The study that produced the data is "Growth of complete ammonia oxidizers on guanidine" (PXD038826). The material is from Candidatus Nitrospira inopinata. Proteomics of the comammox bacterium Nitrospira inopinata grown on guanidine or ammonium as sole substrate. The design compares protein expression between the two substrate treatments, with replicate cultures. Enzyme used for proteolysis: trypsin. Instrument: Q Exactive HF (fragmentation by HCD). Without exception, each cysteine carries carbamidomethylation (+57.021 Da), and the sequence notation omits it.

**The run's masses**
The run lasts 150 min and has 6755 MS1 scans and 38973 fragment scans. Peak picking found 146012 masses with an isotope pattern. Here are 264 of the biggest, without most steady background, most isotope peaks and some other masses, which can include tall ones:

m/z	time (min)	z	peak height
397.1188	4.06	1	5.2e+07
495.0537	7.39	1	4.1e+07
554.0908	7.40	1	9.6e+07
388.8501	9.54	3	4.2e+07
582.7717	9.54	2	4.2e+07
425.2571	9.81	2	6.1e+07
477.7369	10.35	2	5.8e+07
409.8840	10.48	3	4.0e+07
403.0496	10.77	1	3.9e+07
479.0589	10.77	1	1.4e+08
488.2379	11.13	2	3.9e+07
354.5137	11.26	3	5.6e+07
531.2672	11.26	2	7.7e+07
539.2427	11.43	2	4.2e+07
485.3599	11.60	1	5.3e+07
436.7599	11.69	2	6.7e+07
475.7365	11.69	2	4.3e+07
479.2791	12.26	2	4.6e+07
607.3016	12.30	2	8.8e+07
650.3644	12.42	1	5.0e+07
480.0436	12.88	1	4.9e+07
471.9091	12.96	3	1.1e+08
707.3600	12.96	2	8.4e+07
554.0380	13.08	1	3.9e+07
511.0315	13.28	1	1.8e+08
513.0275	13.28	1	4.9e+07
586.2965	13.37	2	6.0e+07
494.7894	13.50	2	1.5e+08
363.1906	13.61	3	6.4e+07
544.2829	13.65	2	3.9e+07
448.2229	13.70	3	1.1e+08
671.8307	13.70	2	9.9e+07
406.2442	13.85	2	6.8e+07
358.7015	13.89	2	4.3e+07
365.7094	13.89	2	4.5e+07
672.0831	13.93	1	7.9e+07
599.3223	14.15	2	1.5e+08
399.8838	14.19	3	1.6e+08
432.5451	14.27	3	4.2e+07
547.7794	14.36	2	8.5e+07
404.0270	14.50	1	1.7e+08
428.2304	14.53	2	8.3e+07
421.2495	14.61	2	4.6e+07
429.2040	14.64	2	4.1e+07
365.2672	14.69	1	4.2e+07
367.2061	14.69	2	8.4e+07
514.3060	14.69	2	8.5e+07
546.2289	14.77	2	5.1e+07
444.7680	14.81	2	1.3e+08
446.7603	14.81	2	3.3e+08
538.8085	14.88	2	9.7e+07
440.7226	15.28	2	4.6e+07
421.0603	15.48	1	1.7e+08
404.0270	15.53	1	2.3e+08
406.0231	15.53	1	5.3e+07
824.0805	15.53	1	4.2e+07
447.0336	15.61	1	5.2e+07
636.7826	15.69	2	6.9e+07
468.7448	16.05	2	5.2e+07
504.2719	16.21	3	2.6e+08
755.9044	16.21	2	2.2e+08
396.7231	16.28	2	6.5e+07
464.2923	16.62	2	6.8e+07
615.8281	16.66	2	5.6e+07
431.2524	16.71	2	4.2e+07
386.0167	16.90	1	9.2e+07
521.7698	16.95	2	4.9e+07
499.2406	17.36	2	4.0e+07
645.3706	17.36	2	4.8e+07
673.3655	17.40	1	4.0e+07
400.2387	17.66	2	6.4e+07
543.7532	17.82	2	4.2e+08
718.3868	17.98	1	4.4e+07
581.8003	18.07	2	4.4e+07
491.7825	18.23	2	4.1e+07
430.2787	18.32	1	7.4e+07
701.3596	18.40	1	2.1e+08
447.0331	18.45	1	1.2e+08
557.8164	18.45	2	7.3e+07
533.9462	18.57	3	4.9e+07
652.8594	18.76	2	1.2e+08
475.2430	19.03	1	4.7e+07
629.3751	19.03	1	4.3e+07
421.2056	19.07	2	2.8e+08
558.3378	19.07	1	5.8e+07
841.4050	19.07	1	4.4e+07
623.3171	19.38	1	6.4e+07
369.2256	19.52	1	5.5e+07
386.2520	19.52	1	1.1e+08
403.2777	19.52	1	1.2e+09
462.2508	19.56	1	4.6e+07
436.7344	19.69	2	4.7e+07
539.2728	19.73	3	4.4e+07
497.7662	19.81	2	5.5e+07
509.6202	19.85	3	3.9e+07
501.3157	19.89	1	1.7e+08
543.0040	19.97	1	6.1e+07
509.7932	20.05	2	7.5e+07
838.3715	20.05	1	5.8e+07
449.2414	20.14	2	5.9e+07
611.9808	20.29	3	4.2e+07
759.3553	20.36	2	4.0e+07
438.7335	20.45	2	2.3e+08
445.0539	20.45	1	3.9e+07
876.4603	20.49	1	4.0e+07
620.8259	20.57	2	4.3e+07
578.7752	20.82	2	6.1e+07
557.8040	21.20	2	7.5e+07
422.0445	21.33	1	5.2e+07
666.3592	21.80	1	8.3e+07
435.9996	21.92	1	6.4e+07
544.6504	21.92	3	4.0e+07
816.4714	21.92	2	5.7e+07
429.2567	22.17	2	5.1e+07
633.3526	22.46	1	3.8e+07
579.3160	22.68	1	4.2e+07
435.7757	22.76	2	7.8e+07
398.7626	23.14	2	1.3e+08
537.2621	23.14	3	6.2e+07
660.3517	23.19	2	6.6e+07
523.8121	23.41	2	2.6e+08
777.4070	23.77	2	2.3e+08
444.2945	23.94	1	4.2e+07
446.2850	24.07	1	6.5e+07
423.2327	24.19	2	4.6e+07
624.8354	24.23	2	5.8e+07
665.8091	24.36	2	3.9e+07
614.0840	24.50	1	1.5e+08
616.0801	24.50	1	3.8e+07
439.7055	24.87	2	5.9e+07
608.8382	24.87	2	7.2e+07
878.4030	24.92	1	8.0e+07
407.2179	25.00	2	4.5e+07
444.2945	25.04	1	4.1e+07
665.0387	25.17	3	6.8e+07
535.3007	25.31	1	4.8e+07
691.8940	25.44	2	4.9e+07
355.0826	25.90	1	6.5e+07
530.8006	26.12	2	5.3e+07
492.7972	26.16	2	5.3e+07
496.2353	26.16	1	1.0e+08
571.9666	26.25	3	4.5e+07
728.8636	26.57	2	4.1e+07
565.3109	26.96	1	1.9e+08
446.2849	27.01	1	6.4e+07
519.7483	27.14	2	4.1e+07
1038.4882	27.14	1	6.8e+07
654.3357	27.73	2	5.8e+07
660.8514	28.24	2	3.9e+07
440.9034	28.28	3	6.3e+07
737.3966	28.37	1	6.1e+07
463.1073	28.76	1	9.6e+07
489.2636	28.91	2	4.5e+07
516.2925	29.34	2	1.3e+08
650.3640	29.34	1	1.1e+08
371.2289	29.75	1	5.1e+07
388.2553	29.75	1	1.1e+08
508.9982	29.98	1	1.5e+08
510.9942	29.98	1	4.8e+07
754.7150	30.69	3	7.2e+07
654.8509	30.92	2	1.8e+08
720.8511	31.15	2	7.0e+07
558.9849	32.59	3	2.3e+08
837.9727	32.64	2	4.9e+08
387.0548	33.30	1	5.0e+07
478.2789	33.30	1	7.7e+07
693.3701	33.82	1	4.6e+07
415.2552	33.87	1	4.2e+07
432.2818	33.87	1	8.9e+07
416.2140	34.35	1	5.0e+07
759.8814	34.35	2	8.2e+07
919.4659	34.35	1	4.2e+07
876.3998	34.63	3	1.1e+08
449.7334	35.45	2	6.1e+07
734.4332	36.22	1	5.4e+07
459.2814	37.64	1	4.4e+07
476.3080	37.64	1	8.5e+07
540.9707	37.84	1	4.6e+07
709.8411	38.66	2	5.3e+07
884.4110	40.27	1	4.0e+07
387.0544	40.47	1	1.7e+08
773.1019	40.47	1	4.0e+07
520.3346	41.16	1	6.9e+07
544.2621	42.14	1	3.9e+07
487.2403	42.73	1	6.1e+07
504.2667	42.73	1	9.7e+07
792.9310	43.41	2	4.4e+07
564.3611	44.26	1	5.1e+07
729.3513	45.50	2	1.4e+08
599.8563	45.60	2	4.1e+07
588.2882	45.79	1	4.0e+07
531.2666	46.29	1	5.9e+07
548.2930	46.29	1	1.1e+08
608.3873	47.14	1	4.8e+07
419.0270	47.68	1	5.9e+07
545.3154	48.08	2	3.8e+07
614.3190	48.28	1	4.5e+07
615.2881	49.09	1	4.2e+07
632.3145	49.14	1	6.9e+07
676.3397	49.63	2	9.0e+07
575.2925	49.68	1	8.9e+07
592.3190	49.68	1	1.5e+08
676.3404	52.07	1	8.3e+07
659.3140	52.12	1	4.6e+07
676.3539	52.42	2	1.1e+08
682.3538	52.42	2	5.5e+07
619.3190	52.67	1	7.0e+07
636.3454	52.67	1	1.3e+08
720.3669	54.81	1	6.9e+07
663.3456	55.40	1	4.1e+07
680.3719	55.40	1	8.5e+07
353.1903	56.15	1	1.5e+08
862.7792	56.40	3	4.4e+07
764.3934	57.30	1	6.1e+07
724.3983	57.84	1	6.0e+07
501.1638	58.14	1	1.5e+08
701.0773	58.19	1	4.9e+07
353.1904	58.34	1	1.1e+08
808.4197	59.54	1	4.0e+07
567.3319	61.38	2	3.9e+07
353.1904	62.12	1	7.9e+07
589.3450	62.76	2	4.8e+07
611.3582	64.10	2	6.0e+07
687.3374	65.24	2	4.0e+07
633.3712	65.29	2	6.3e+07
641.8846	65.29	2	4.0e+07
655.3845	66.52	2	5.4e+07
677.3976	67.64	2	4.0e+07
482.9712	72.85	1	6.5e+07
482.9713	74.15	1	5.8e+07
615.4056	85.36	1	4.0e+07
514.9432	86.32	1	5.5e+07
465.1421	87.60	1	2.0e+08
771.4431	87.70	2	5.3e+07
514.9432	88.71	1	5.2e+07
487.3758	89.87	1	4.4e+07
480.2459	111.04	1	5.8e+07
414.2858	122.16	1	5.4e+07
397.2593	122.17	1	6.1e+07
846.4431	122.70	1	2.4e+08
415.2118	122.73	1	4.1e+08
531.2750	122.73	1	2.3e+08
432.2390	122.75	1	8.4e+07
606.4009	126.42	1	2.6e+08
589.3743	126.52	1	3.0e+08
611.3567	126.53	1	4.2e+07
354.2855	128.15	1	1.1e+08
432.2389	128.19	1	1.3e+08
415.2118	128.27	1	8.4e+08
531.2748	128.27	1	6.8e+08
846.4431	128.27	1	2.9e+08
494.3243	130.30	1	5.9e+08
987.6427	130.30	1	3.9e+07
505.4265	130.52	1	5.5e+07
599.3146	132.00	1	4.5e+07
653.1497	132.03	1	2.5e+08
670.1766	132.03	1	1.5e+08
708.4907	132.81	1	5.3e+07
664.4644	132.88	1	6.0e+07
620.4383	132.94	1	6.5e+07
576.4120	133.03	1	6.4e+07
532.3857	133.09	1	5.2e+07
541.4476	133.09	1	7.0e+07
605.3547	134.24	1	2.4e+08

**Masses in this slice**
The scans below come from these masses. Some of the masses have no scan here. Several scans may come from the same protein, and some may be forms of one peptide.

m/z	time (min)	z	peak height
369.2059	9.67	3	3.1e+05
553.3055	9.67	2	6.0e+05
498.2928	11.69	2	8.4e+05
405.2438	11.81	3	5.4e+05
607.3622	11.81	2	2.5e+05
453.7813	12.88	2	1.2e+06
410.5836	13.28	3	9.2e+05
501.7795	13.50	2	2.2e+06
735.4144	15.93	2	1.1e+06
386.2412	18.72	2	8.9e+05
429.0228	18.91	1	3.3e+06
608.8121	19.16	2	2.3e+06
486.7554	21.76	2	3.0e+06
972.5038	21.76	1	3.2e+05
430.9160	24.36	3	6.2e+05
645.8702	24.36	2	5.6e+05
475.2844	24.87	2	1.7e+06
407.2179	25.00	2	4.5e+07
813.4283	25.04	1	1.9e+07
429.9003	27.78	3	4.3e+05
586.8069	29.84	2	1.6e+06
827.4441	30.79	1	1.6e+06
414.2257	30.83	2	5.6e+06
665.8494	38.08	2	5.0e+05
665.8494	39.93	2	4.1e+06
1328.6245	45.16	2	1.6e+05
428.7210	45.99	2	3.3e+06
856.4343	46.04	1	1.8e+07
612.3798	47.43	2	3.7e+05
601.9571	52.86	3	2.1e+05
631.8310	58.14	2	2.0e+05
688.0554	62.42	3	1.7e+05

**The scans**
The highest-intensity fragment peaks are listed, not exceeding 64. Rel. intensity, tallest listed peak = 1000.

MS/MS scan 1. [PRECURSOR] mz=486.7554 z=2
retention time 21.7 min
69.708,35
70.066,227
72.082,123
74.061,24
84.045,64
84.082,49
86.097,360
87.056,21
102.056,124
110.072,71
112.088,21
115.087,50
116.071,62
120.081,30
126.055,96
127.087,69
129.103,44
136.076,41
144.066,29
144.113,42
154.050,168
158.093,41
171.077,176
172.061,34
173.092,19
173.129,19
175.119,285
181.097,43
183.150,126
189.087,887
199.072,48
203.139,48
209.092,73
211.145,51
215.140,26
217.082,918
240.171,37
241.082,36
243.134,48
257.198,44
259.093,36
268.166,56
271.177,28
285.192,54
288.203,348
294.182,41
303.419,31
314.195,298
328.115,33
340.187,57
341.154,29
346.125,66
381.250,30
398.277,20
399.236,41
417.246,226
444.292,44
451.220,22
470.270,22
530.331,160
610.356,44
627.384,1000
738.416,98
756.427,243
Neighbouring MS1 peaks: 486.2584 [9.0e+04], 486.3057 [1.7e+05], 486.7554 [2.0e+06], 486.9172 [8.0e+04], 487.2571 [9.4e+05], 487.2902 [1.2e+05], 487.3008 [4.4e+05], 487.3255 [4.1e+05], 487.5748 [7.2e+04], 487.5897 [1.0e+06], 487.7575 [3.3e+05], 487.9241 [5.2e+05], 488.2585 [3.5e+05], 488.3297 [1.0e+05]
Proposed sequence: SEEPIELR, confident
From: Cytochrome c domain-containing protein (NITINOP_3336, A0A0S4L0Y0, Candidatus Nitrospira)
Peak annotations:
ion	m/z
y5	627.384
b2	217.082
a2	189.087
Imm-L/I	86.097
y2	288.203
y5^2	314.195
y1	175.119
y6	756.427
Imm-P	70.066
y3	417.246
y4	530.331
PI-28 internal	183.150
Imm-E	102.056
y6-18	738.416
b3	346.125
Imm-E-18	84.045
EPI internal	340.187
PI internal	211.145
b2-18	199.072
IE internal	243.134
y5-17	610.356
y3-18	399.236
y1-17	158.093
EE internal	259.093
EE-18 internal	241.082
b3-18	328.115
y2-17	271.177
IE-28 internal	215.140
Imm-R-17	112.088

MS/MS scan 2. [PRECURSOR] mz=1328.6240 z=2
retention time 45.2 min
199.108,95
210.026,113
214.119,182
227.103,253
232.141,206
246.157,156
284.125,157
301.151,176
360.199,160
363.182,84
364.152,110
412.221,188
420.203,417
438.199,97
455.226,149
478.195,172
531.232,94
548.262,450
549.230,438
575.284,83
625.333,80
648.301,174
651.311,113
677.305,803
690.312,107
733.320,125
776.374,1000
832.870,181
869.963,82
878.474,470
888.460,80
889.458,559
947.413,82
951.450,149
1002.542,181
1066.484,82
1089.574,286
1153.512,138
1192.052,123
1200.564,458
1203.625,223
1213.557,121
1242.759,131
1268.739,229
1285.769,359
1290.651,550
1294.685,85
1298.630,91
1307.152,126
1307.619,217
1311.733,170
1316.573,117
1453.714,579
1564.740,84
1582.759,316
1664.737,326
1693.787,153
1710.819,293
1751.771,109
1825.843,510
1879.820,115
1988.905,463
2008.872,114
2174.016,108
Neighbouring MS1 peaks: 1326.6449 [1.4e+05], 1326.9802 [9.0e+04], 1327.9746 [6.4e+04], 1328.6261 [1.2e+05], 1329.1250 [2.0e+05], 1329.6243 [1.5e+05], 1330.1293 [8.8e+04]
Proposed sequence: VNPEGK(carb)YDQEYSNSLIVEQGMGR, fairly confident
From: Cytochrome c domain-containing protein (NITINOP_3336, A0A0S4L0Y0, Candidatus Nitrospira)
Peak annotations:
ion	m/z
y7	776.374
y6	677.305
y13	1453.714
y8	889.458
y12	1290.651
y16	1825.843
y17	1988.905
y5	548.262
y4	420.203
y14	1582.759
y15	1710.819
y10	1089.574
PE internal	227.103
y11	1203.625
y2	232.141
b2	214.119
y9	1002.542
PEG internal	284.125
y15-17	1693.787
PEGK(carb) internal	455.226
PEGK(carb)YD internal	733.320
y21-17^2	1213.557
b6-17	651.311
PE-28 internal	199.108
y5-17	531.232
y14-18	1564.740
y3	363.182

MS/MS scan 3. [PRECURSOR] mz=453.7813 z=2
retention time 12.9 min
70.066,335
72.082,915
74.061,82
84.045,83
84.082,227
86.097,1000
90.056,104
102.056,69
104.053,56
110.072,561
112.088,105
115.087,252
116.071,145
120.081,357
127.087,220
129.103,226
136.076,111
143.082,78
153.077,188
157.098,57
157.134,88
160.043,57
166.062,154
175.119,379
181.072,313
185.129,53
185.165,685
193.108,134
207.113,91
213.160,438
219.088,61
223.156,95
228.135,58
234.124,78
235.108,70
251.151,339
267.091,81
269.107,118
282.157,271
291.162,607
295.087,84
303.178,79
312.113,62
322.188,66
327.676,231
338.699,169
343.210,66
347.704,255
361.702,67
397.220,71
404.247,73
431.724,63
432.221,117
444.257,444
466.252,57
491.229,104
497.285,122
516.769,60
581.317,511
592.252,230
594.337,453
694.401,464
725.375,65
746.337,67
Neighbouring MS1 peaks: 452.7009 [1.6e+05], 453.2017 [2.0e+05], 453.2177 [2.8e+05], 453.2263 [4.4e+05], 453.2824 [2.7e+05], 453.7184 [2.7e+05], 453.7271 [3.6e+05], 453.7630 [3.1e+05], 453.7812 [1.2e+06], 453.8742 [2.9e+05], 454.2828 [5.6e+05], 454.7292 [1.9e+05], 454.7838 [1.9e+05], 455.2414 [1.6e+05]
Proposed sequence: unknown

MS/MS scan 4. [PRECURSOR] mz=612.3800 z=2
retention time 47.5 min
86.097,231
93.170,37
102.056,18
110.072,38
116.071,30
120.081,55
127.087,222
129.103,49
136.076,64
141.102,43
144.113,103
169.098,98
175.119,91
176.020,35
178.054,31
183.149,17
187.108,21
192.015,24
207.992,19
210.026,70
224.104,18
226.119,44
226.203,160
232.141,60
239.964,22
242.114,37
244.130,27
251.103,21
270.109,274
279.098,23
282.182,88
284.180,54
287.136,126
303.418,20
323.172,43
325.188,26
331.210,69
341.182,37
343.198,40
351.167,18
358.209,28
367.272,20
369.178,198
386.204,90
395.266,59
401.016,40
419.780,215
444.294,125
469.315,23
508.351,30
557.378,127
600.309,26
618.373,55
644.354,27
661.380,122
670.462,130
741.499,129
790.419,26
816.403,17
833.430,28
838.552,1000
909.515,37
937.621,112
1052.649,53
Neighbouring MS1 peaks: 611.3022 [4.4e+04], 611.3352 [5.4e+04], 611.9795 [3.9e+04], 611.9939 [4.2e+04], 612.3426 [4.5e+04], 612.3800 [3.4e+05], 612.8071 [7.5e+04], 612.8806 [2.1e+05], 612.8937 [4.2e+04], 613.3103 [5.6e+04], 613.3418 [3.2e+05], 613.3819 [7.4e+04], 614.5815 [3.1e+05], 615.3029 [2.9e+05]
Proposed sequence: K(carb)DVPALLIVGR, fairly confident; (carb)-KDVPALLIVGR, doubtful
Too few site-determining ions to place the modification firmly.
From: Putative Universal stress protein UspA (Modular protein) (NITINOP_1332, A0A0S4KPF7, Candidatus Nitrospira)
Peak annotations for the first candidate:
ion	m/z
y8	838.552
b2-17	270.109
Imm-L/I	86.097
y8^2	419.780
b3-17	369.178
y6	670.462
y7	741.499
y5	557.378
b2	287.136
y4	444.294
y9	937.621
a1	144.113
PA internal	169.098
y1	175.119
b3	386.204
PAL internal	282.182
y3	331.210
y2	232.141
PALL internal	395.266
y10	1052.649
PA-28 internal	141.102
PALLI internal	508.351
a3	358.209
b6-18^2	325.188
y9^2	469.315

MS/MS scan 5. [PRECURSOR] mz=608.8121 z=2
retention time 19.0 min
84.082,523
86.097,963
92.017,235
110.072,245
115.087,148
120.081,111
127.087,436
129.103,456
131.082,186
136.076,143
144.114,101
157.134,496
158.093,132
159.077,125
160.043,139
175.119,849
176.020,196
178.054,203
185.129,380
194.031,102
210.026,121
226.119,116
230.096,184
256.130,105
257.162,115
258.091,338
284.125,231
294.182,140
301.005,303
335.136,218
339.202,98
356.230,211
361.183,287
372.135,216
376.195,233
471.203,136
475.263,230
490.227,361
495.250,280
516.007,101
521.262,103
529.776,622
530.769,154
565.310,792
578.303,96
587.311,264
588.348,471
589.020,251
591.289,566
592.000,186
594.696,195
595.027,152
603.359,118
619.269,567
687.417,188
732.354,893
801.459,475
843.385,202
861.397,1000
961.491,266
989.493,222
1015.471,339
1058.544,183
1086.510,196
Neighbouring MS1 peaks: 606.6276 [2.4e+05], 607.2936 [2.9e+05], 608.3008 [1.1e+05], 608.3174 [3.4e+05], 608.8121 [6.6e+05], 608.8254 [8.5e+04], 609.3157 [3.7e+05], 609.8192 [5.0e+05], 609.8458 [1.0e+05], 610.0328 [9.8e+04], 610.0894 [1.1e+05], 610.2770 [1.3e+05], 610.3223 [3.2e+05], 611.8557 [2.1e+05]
Proposed sequence: SAPCNVLVSNR, confident
From: Putative Universal stress protein UspA (Modular protein) (NITINOP_1332, A0A0S4KPF7, Candidatus Nitrospira)
Peak annotations:
ion	m/z
Imm-L/I	86.097
y1	175.119
y9^2	529.776
y7	801.459
y5	588.348
y8	961.491
y3	376.195
y4	475.263
PCN internal	372.135
y6	687.417
a2	131.082
y9	1058.544
PCNV internal	471.203
y1-17	158.093
b2	159.077
b3	256.130
y9-17^2	521.262

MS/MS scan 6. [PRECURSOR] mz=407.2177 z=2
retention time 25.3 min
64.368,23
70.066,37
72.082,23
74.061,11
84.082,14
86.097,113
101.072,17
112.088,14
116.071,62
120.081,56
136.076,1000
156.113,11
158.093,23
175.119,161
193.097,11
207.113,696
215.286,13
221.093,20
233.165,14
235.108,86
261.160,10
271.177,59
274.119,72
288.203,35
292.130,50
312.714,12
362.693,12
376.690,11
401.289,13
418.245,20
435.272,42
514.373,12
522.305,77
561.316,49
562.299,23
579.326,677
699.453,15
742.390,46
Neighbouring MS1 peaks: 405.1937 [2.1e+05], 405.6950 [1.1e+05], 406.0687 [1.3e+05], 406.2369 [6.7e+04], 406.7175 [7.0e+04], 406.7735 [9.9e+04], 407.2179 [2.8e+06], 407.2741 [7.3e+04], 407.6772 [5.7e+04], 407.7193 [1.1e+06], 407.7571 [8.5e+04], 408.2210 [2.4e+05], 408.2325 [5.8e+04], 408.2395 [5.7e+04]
Proposed sequence: AYGSFLR, confident
From: Heat shock protein, Hsp20 family (NITINOP_0609, A0A0S4KQL3, Candidatus Nitrospira)
Peak annotations:
ion	m/z
Imm-Y	136.076
a2	207.113
y5	579.326
y1	175.119
Imm-L/I	86.097
b2	235.108
y4	522.305
b3-18	274.119
y2-17	271.177
Imm-F	120.081
b3	292.130
y5-18	561.316
y6	742.390
y3	435.272
y2	288.203
y5-17	562.299
y1-17	158.093
YG internal	221.093
y3-17	418.245
FL-28 internal	233.165
Imm-R-17	112.088
y6-18^2	362.693
YG-28 internal	193.097
FL internal	261.160

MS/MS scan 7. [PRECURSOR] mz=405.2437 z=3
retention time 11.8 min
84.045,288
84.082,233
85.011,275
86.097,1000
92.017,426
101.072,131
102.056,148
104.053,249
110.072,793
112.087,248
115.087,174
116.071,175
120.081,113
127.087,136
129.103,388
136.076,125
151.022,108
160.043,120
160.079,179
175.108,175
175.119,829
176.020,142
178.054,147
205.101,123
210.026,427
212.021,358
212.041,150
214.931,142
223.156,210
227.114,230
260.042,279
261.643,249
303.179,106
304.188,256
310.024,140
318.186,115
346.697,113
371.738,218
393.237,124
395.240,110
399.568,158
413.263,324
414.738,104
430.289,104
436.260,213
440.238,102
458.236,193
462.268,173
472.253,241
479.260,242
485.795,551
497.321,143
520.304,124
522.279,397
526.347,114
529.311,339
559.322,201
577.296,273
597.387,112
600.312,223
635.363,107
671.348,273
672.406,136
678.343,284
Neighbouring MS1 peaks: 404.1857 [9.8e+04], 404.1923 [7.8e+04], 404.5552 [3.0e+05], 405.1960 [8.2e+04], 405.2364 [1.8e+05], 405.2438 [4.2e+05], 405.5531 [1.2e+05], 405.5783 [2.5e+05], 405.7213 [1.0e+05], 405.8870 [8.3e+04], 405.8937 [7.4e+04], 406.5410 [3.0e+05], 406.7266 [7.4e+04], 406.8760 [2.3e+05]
Proposed sequence: SRVEQAIVRR, confident
From: Small-conductance mechanosensitive channel (NITINOP_1437, A0A0S4KPQ5, Candidatus Nitrospira)
Peak annotations:
ion	m/z
Imm-L/I	86.097
y1	175.119
y8^2	485.795
y3-17	413.263
Imm-E-18	84.045
b6	671.348
Imm-R-17	112.087
b4	472.253
b2-17	227.114
b5	600.312
y6^2	371.738
y7^2	436.260
parent-17^3	399.568
Imm-E	102.056
Imm-Q	101.072
b9^2	520.304
y4-17	526.347
y5-17	597.387
y3	430.289

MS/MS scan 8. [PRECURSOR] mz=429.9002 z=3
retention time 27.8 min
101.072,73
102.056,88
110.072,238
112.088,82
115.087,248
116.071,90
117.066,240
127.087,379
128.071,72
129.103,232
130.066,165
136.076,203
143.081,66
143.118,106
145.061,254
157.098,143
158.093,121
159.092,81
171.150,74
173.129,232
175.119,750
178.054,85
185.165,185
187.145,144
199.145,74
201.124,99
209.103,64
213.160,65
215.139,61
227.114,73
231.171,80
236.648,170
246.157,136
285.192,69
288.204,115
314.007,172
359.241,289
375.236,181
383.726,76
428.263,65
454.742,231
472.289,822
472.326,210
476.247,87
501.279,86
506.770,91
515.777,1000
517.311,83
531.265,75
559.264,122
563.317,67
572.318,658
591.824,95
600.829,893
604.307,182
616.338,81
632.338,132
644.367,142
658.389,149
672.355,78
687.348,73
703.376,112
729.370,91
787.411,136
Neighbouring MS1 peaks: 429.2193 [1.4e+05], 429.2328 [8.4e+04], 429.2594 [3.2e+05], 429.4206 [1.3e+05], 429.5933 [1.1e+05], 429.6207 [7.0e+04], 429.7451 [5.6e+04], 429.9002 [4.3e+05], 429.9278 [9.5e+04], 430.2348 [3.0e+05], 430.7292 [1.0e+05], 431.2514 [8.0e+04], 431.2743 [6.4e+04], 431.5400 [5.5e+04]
Proposed sequence: SGLSRWEPSLR, confident
From: Heat shock protein, Hsp20 family (NITINOP_0609, A0A0S4KQL3, Candidatus Nitrospira)
Peak annotations:
ion	m/z
y8^2	515.777
y10^2	600.829
y4	472.289
y1	175.119
y9^2	572.318
b2	145.061
a2	117.066
LS-28 internal	173.129
y3	375.236
y4^2	236.648
y6	787.411
SRWE internal	559.264
y1-17	158.093
y2	288.204
LS internal	201.124
y10-18^2	591.824
y8-18^2	506.770
Imm-E	102.056
b5	501.279
Imm-R-17	112.088
Imm-W	159.092
y9-18^2	563.317

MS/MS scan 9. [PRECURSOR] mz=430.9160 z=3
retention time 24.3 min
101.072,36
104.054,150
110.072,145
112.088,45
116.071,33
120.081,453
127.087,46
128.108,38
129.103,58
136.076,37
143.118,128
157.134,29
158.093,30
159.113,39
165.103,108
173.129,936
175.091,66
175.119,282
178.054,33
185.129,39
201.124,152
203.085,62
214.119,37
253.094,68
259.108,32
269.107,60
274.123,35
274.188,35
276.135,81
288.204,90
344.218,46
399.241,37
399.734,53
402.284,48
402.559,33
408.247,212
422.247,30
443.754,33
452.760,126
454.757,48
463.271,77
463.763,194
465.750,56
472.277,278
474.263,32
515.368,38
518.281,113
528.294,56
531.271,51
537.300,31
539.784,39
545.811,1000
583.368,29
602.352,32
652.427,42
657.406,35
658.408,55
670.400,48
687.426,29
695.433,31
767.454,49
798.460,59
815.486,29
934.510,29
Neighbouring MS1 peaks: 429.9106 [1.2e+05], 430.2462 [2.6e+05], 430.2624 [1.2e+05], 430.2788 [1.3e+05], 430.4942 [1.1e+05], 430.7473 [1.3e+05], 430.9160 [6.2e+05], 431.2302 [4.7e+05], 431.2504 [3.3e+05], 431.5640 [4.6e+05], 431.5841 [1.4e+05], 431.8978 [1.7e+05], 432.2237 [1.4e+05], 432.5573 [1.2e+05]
Proposed sequence: SLFQQSGLVRR, confident
From: Pleiotropic regulatory protein (degT, A0A0S4KY19, Candidatus Nitrospira)
Peak annotations:
ion	m/z
y9^2	545.811
a2	173.129
Imm-F	120.081
y1	175.119
y8^2	472.277
y7^2	408.247
y8-17^2	463.763
b2	201.124
FQ internal	276.135
y8-18^2	463.271
y7-17	798.460
y7-17^2	399.734
y6-17	670.400
y6^2	344.218
Imm-R-17	112.088
y7-18^2	399.241
Imm-Q	101.072
y10^2	602.352
y9-17^2	537.300
y1-17	158.093
y6	687.426
y7	815.486
y5-17	583.368

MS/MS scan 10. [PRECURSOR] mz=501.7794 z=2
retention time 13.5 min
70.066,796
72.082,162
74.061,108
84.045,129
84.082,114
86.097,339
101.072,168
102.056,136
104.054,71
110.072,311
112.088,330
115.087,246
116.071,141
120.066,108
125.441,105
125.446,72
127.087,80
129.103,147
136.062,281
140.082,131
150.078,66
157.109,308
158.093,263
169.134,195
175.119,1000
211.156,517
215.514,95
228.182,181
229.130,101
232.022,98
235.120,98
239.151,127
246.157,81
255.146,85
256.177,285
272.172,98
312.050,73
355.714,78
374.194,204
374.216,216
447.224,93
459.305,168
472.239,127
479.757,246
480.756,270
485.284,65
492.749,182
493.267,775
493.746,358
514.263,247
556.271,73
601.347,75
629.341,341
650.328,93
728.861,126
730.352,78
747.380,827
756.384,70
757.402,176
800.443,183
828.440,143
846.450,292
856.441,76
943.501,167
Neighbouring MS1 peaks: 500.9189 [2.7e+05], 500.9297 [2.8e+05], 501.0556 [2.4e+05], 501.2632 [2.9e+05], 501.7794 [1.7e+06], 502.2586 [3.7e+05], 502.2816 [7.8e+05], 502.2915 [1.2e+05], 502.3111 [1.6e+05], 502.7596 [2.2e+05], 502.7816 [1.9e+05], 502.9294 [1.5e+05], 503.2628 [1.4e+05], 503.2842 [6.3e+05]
Proposed sequence: RVPFEQAR, confident
From: Phosphoglucomutase (pgm, A0A0S4KRX0, Candidatus Nitrospira)
Peak annotations:
ion	m/z
y1	175.119
y6	747.380
Imm-P	70.066
parent-17^2	493.267
b5	629.341
Imm-R-17	112.088
y1-18	157.109
y7	846.450
b2	256.177
y1-17	158.093
y3	374.216
y6^2	374.194
a7	800.443
a2	228.182
b6	757.402
Imm-Q	101.072
Imm-V	72.082
b7	828.440
Imm-E	102.056
Imm-E-18	84.045
b2-17	239.151
y2-17	229.130
y5	650.328
y2	246.157
y6-17	730.352
a5	601.347

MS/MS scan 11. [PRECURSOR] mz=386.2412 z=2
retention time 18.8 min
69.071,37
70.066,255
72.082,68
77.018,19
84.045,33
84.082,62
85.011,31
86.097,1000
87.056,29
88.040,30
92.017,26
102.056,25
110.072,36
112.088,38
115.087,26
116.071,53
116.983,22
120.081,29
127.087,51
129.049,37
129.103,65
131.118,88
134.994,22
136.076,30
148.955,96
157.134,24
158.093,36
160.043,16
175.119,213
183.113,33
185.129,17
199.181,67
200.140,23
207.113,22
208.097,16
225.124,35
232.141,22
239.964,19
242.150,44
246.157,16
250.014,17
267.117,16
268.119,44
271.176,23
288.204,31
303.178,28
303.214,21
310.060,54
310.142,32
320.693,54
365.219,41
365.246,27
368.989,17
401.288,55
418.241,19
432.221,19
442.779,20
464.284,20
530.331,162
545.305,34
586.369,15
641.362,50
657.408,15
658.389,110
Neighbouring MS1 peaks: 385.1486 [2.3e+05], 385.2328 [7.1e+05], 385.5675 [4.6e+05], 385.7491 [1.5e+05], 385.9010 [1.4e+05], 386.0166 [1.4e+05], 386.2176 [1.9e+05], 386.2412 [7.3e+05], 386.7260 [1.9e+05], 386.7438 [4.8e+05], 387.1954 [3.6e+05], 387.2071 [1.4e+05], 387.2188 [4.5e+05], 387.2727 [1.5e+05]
Proposed sequence: LIIEGAR, confident
From: UvrABC system protein A (uvrA, A0A0S4KY39, Candidatus Nitrospira)
Peak annotations:
ion	m/z
Imm-L/I	86.097
y1	175.119
y6	658.389
a2	199.181
y6-18^2	320.693
y6-17	641.362
Imm-R-17	112.088
y1-17	158.093
y5	545.305
Imm-E-18	84.045
y3	303.178
Imm-E	102.056
y4	432.221
y2	246.157

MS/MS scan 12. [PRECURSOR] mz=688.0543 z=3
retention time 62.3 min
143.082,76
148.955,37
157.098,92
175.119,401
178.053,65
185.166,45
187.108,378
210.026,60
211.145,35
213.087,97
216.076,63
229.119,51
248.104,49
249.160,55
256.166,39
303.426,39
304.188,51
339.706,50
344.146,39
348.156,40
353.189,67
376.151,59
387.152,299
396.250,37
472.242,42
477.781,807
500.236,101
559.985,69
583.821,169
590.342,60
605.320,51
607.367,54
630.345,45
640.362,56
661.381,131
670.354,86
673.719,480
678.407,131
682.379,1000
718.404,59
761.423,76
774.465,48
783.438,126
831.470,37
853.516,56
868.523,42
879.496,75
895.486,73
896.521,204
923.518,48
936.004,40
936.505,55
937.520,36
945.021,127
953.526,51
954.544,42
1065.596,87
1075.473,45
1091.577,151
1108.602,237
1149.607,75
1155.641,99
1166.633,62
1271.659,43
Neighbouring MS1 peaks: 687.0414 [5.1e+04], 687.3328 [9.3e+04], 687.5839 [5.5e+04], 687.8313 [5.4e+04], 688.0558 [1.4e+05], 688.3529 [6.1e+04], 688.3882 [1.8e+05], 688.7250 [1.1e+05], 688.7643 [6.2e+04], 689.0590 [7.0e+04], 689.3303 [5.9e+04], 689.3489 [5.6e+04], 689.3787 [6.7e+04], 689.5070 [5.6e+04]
Proposed sequence: (carb)-LVEREIIPDYLAYLRR, leaning
From: Bifunctional Phosphoglucomutase/Phosphomannomutase (manB, A0A0S4L0A1, Candidatus Nitrospira), if the peptide is right
Peak annotations:
ion	m/z
parent-17^3	682.379
y7^2	477.781
y1	175.119
b9	1108.602
b7	896.521
y9^2	583.821
b9-17	1091.577
y5	678.407
y5-17	661.381
y15-17^2	945.021
b6	783.438
PD internal	213.087
b1	157.098
b5	670.354
y12^2	761.423
b7-17	879.496
y9-17	1149.607
y14-17^2	895.486
y13^3	559.985
y9	1166.633
y4-17	590.342
PDY internal	376.151
y10^2	640.362
b15-17^2 13C	936.505
y4	607.367
y4^2	304.188
y15^2	953.526
VE internal	229.119
y5^2	339.706
y6-17	774.465
b10	1271.659
a7	868.523
b15-17^2	936.004
b2	256.166
y6^2	396.250
y7-17	937.520
IP internal	211.145

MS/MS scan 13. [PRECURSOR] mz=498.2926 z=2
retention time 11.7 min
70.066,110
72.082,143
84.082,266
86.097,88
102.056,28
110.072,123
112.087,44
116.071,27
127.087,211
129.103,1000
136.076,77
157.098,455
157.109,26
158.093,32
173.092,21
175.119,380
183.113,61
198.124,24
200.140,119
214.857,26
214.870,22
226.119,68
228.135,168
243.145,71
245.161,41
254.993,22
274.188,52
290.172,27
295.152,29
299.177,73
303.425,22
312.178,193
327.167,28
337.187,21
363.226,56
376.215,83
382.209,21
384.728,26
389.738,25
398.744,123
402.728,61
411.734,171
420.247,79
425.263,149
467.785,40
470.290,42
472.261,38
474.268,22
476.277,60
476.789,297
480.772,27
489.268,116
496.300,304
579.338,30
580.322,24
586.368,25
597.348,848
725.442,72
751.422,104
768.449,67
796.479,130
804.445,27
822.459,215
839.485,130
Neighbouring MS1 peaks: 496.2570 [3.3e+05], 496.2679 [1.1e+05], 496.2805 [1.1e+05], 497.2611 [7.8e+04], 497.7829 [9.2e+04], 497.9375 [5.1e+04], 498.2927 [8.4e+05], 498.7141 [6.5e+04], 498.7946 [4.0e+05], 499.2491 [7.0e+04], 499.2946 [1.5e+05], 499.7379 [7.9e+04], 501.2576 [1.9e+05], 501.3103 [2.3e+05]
Proposed sequence: GVAK(carb)TAIHR, fairly confident
From: Putative Universal stress protein UspA (Modular protein) (NITINOP_1332, A0A0S4KPF7, Candidatus Nitrospira)
Peak annotations:
ion	m/z
a2	129.103
y5	597.348
b2	157.098
y1	175.119
y4	496.300
y7-17	822.459
y2	312.178
y7-17^2	411.734
b3	228.135
y3	425.263
Imm-V	72.082
y7	839.485
Imm-H	110.072
a3	200.140
y6-17	751.422
Imm-L/I	86.097
y6-17^2	376.215
y7^2	420.247
y5^2	299.177
AK(carb) internal	243.145
y6	768.449
Imm-R-17	112.087
y1-17	158.093
y5-18	579.338
y2-17	295.152
y5-18^2	290.172
b8-17	804.445
y1-18	157.109
y6^2	384.728
y5-17	580.322
b4-17	382.209
TA internal	173.092

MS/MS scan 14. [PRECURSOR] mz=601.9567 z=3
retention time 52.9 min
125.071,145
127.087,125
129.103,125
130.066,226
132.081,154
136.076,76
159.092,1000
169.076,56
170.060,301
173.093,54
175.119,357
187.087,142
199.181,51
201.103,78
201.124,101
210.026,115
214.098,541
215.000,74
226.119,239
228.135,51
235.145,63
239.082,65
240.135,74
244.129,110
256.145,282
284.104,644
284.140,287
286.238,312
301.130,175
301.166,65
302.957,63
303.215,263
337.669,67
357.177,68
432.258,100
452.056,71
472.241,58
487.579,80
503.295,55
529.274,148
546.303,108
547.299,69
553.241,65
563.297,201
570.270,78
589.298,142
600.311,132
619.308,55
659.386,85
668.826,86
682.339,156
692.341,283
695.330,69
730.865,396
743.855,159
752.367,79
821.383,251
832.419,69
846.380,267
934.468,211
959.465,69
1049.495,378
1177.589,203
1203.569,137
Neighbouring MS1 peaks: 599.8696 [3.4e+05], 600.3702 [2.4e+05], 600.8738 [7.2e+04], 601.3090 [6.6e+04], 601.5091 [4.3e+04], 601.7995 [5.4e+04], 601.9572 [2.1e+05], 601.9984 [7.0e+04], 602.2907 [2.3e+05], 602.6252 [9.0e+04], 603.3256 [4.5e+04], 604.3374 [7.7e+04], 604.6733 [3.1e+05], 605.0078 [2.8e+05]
Proposed sequence: none found

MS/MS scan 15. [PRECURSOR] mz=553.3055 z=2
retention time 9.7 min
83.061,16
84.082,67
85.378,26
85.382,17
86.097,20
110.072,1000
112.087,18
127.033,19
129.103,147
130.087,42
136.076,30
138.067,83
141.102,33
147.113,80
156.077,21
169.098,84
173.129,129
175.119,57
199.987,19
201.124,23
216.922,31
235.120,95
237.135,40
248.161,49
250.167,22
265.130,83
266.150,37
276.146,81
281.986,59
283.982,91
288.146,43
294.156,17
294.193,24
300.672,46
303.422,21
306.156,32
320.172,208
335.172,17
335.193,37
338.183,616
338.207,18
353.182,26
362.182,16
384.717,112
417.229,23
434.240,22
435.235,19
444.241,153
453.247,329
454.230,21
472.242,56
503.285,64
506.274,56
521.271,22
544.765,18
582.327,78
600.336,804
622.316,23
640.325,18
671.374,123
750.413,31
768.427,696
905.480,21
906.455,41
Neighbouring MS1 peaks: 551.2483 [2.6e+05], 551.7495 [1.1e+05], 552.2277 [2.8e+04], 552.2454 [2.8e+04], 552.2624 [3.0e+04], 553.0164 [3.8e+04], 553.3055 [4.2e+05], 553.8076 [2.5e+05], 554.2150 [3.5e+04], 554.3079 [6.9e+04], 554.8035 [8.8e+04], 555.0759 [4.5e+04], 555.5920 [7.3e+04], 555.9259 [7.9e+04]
Proposed sequence: TVHPAPPASTK, confident
From: Cytochrome c domain-containing protein (NITINOP_3336, A0A0S4L0Y0, Candidatus Nitrospira)
Peak annotations:
ion	m/z
Imm-H	110.072
y6	600.336
y8	768.427
b3	338.183
y9^2	453.247
b3-18	320.172
y9-18^2	444.241
y1-18	129.103
a2	173.129
y7	671.374
y8^2	384.717
HP internal	235.120
PA internal	169.098
y1	147.113
y6-18	582.327
Imm-K-17	84.082
y5	503.285
b5	506.274
y2	248.161
y6^2	300.672
y1-17	130.087
VH internal	237.135
y3	335.193
PAP internal	266.150
PA-28 internal	141.102
HPA internal	306.156
y8-18	750.413
PPAS internal	353.182
b4-18	417.229
b2	201.124
PAPPAS internal	521.271
PAPPA internal	434.240
y9	905.480
PPAST internal	454.230
b4	435.235

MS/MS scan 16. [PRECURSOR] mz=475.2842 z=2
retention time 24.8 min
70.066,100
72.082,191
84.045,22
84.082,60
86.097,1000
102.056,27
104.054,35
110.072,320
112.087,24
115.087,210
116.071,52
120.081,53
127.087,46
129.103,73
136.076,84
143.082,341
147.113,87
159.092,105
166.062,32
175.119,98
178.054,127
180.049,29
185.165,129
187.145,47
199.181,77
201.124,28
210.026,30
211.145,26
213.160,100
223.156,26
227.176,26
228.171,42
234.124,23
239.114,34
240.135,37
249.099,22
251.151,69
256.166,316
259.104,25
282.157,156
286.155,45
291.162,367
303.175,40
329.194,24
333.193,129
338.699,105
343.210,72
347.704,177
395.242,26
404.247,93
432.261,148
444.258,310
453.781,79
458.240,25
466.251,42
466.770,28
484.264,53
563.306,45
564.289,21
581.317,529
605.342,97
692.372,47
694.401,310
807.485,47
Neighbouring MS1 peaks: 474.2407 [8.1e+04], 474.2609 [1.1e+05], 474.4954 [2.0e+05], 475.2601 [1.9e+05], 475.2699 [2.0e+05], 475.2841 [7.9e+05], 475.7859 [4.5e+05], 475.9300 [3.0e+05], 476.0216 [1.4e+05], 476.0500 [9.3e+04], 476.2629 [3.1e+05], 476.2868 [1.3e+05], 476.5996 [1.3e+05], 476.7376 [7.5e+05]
Proposed sequence: (carb)-VLLSRYR, fairly confident
From: UvrABC system protein A (uvrA, A0A0S4KY39, Candidatus Nitrospira)
Peak annotations:
ion	m/z
Imm-L/I	86.097
y4	581.317
y4^2	291.162
b1	143.082
b2	256.166
y5	694.401
a1	115.087
Imm-V	72.082
y5^2	347.704
y4-18^2	282.157
y5-18^2	338.699
y1	175.119
y6^2	404.247
Imm-Y	136.076
LL-28 internal	199.181
y6	807.485
y4-18	563.306
a2	228.171
LS internal	201.124
parent-17^2	466.770
y6-18^2	395.242
LL internal	227.176
Imm-R-17	112.087
y4-17	564.289

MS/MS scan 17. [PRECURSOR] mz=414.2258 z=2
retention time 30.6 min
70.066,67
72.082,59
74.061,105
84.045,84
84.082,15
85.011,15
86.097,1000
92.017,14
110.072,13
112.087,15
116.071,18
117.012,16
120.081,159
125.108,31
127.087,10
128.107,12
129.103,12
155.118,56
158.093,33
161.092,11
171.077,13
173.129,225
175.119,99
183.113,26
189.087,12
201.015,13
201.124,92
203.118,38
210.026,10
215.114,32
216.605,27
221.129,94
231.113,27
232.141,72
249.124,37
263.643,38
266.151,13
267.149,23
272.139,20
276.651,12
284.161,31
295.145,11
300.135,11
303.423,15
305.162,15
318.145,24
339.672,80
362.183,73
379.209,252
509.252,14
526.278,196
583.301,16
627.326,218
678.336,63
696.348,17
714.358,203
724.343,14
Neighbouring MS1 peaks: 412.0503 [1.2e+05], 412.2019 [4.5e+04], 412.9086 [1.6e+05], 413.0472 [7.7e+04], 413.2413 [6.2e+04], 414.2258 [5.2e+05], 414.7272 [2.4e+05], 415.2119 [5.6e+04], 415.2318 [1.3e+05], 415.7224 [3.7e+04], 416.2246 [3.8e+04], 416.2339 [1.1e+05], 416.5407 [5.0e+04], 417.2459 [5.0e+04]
Proposed sequence: LSTFFGR, confident
From: Heat shock protein, Hsp20 family (NITINOP_0609, A0A0S4KQL3, Candidatus Nitrospira)
Peak annotations:
ion	m/z
Imm-L/I	86.097
y3	379.209
a2	173.129
y5	627.326
y6	714.358
y4	526.278
Imm-F	120.081
Imm-T	74.061
y1	175.119
TF-28 internal	221.129
b2	201.124
y3-17	362.183
y2	232.141
y4^2	263.643
TF internal	249.124
y1-17	158.093
y2-17	215.114
b3-18	284.161
TF-18 internal	231.113
b2-18	183.113
FF-28 internal	267.149
y6-18	696.348
y5-18^2	305.162
Imm-R-17	112.087
y4-17	509.252
ST-18 internal	171.077
ST internal	189.087
ST-28 internal	161.092
FF internal	295.145

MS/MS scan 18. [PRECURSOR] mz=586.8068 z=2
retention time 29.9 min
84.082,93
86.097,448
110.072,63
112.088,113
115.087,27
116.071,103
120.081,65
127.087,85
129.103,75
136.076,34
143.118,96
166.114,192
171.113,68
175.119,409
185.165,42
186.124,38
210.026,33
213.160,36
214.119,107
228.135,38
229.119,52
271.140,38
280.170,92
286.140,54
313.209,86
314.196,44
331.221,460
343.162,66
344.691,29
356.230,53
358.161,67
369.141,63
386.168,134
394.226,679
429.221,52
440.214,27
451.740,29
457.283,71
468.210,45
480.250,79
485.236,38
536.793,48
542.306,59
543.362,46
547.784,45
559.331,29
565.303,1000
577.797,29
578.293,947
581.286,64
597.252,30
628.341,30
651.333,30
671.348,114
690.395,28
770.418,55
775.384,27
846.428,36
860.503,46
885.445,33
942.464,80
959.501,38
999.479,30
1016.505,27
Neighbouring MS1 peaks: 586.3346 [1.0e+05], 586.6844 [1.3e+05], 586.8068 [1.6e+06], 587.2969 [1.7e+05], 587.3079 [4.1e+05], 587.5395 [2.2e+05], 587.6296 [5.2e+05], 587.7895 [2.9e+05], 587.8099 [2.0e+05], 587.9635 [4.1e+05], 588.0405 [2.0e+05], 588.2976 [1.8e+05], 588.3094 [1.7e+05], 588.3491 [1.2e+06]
Proposed sequence: (carb)-GLGDVEIDRR, leaning
From: Cytochrome c (NITINOP_0718, A0A0S4KQR1, Candidatus Nitrospira), if the peptide is right
Peak annotations:
ion	m/z
parent-17^2	578.293
y6^2	394.226
y2	331.221
Imm-L/I	86.097
y1	175.119
b4	386.168
y5-17	671.348
Imm-R-17	112.088
b2	214.119
LG-28 internal	143.118
y2-18	313.209
y8-17	942.464
y8^2	480.250
LG internal	171.113
EID internal	358.161
y4-17	542.306
y6-17	770.418
LGD internal	286.140
VE internal	229.119
y3-17	429.221
y9^2	536.793
y2-17	314.196
b3	271.140
y8	959.501
a2	186.124
b5	485.236
y7-17	885.445
y7^2	451.740
y5^2	344.691
parent-18^2	577.797
y4	559.331

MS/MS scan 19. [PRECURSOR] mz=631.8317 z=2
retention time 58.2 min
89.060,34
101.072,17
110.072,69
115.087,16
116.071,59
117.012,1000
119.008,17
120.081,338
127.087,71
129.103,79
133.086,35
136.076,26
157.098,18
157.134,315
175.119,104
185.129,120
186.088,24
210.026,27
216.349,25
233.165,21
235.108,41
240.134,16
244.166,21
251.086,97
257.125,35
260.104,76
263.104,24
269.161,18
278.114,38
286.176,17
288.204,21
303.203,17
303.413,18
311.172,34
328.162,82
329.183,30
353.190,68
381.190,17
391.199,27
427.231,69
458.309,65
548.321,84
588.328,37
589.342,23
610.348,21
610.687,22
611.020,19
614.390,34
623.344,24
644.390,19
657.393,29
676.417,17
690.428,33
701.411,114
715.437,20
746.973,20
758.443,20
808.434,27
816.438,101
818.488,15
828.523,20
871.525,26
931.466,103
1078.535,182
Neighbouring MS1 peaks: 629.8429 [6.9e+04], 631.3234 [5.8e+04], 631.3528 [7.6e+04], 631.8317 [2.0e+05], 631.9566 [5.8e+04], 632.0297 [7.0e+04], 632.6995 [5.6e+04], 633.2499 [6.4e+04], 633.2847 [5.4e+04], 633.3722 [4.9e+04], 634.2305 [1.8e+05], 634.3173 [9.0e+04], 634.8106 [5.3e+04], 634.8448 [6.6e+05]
Proposed sequence: AIFDDGWGLIR, confident
From: Bifunctional Phosphoglucomutase/Phosphomannomutase (manB, A0A0S4L0A1, Candidatus Nitrospira)
Peak annotations:
ion	m/z
Imm-F	120.081
a2	157.134
y9	1078.535
b2	185.129
y6	701.411
y1	175.119
y8	931.466
y7	816.438
y4	458.309
y2	288.204
y5	644.390

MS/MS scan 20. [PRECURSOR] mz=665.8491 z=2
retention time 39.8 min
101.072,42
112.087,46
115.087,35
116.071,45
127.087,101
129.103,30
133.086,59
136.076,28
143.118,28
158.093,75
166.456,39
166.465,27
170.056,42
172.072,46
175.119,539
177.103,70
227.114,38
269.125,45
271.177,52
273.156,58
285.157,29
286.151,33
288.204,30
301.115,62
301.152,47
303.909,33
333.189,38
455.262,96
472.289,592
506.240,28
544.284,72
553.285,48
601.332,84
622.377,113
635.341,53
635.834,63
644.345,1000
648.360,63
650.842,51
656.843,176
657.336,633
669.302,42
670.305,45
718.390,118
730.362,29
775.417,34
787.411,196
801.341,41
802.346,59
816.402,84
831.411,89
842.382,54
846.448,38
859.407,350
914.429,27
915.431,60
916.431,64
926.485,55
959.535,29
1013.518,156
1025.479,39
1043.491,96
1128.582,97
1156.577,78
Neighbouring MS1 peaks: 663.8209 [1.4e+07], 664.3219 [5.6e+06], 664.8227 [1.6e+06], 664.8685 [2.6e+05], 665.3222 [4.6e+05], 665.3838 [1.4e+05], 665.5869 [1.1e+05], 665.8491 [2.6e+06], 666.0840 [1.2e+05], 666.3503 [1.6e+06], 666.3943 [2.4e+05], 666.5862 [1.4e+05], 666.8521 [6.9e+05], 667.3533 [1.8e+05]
Compared with scan 8, this peptide measures about 43.00 Da heavier. Shared peaks include that scan's y1, y2, y4 and y6. Shifted by that mass: scan 8's b5 to 544.284.
Proposed sequence: (carb)-SGLSRWEPSLR, fairly confident
From: Heat shock protein, Hsp20 family (NITINOP_0609, A0A0S4KQL3, Candidatus Nitrospira)
Peak annotations:
ion	m/z
parent-17^2	657.336
y4	472.289
y1	175.119
b7	859.407
y6	787.411
parent-18^2	656.843
y8-17	1013.518
a10	1128.582
y4-17	455.262
b9	1043.491
a7	831.411
y5	601.332
b10	1156.577
y1-17	158.093
b5	544.284
a3	273.156
y7-17	926.485
b7-17	842.382
y2-17	271.177
b3	301.152
Imm-R-17	112.087
b2-18	170.056
b9-18	1025.479
y2	288.204
b6	730.362

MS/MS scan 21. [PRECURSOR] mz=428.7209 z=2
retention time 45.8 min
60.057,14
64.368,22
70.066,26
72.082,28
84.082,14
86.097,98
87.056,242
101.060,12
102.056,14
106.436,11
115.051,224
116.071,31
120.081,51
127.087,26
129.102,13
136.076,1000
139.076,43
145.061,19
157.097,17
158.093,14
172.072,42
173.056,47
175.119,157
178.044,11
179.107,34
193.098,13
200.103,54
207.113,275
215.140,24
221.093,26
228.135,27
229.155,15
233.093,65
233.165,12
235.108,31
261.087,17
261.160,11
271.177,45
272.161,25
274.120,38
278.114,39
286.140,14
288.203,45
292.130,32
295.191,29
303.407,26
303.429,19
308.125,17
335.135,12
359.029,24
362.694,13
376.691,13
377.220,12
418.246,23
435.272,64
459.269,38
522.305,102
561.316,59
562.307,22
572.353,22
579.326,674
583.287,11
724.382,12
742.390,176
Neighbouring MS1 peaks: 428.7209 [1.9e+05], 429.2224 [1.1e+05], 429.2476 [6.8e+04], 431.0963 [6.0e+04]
Relative to scan 6, the neutral mass is about 43.01 Da heavier. Shared peaks include that scan's y1, y2, y3, y4, y5 and y6. Moved by the same mass: scan 6's b2 to 278.114, b3 to 335.135.
Proposed sequence: (carb)-AYGSFLR, fairly confident
From: Heat shock protein, Hsp20 family (NITINOP_0609, A0A0S4KQL3, Candidatus Nitrospira)
Peak annotations:
ion	m/z
Imm-Y	136.076
y5	579.326
SF-28 internal	207.113
a1	87.056
b1	115.051
y6	742.390
y1	175.119
y4	522.305
Imm-L/I	86.097
y3	435.272
y5-18	561.316
Imm-F	120.081
y2-17	271.177
y2	288.203
b2	278.114
GSF-18 internal	274.120
GSF internal	292.130
SF internal	235.108
YG internal	221.093
y3-17	418.246
GS internal	145.061
YGS internal	308.125
y1-17	158.093
y6-18^2	362.694
YG-28 internal	193.098
b3	335.135
FL-28 internal	233.165
y6-18	724.382
FL internal	261.160

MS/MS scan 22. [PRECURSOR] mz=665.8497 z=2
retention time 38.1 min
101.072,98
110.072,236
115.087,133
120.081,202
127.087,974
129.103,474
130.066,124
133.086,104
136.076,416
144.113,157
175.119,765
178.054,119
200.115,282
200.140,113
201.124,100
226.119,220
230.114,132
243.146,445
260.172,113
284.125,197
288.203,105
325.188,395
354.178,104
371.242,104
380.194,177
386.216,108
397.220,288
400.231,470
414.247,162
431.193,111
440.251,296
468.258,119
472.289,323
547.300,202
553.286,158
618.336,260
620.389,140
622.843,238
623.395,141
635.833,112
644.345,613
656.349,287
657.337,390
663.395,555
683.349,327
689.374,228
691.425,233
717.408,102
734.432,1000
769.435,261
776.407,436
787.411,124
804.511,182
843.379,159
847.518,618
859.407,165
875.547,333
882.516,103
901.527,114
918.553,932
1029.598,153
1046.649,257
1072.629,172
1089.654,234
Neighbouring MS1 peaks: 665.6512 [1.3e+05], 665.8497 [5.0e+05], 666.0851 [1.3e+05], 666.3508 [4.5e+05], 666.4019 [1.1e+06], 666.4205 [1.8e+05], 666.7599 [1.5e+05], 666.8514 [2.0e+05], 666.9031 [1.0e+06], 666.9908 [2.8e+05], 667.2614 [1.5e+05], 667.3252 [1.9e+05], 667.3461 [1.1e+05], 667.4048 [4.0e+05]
Proposed sequence: unknown

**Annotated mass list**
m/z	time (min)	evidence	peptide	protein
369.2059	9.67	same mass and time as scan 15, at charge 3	TVHPAPPASTK	Cytochrome c domain-containing protein (A0A0S4L0Y0)
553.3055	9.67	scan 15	TVHPAPPASTK	Cytochrome c domain-containing protein (A0A0S4L0Y0)
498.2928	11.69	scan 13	GVAK(carb)TAIHR	Putative Universal stress protein UspA (Modular protein) (A0A0S4KPF7)
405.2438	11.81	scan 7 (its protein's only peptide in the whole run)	SRVEQAIVRR	Small-conductance mechanosensitive channel (A0A0S4KPQ5) (rests on one peptide)
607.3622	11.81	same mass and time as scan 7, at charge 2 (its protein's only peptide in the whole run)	SRVEQAIVRR	Small-conductance mechanosensitive channel (A0A0S4KPQ5) (rests on one peptide)
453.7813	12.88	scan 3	unlabelled	-
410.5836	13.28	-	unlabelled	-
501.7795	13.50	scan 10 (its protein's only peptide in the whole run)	RVPFEQAR	pgm (rests on one peptide)
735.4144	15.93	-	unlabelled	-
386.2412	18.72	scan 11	LIIEGAR	uvrA
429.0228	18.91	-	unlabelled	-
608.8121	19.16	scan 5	SAPCNVLVSNR	Putative Universal stress protein UspA (Modular protein) (A0A0S4KPF7)
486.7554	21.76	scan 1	SEEPIELR	Cytochrome c domain-containing protein (A0A0S4L0Y0)
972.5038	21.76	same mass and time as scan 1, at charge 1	SEEPIELR	Cytochrome c domain-containing protein (A0A0S4L0Y0)
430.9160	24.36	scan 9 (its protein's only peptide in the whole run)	SLFQQSGLVRR	degT (rests on one peptide)
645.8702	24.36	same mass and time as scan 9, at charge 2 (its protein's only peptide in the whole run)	SLFQQSGLVRR	degT (rests on one peptide)
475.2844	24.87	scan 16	(carb)-VLLSRYR	uvrA
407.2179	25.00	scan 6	AYGSFLR	Heat shock protein, Hsp20 family (A0A0S4KQL3)
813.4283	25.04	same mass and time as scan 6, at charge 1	AYGSFLR	Heat shock protein, Hsp20 family (A0A0S4KQL3)
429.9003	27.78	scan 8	SGLSRWEPSLR	Heat shock protein, Hsp20 family (A0A0S4KQL3)
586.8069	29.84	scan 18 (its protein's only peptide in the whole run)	(carb)-GLGDVEIDRR (uncertain)	Cytochrome c (A0A0S4KQR1), if the peptide is right (rests on one peptide)
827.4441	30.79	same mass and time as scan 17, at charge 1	LSTFFGR	Heat shock protein, Hsp20 family (A0A0S4KQL3)
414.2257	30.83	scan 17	LSTFFGR	Heat shock protein, Hsp20 family (A0A0S4KQL3)
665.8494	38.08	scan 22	unlabelled	-
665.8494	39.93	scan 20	(carb)-SGLSRWEPSLR	Heat shock protein, Hsp20 family (A0A0S4KQL3)
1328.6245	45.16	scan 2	VNPEGK(carb)YDQEYSNSLIVEQGMGR	Cytochrome c domain-containing protein (A0A0S4L0Y0)
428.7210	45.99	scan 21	(carb)-AYGSFLR	Heat shock protein, Hsp20 family (A0A0S4KQL3)
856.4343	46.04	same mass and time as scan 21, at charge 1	(carb)-AYGSFLR	Heat shock protein, Hsp20 family (A0A0S4KQL3)
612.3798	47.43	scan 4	K(carb)DVPALLIVGR (site uncertain)	Putative Universal stress protein UspA (Modular protein) (A0A0S4KPF7)
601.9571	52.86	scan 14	unlabelled	-
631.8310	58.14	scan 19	AIFDDGWGLIR	manB
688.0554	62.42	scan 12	(carb)-LVEREIIPDYLAYLRR (uncertain)	manB, if the peptide is right

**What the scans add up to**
- Scans 1, 2 and 15: 3 peptides of Cytochrome c domain-containing protein (NITINOP_3336, A0A0S4L0Y0, Candidatus Nitrospira). These scans cover residues 165-183 and 200-222 of its 345 residues.
- Scans 4, 5 and 13: 3 peptides of Putative Universal stress protein UspA (Modular protein) (NITINOP_1332, A0A0S4KPF7, Candidatus Nitrospira). These scans cover residues 288-298, 319-329 and 362-370 of its 700 residues.
- Scans 6, 8, 17, 20 and 21: 3 peptides of Heat shock protein, Hsp20 family (NITINOP_0609, A0A0S4KQL3, Candidatus Nitrospira). These scans cover residues 2-12, 26-32 and 108-114 of its 156 residues.
- Scans 11 and 16: 2 peptides of UvrABC system protein A (uvrA, A0A0S4KY39, Candidatus Nitrospira). These scans cover residues 25-31 and 394-400 of its 941 residues.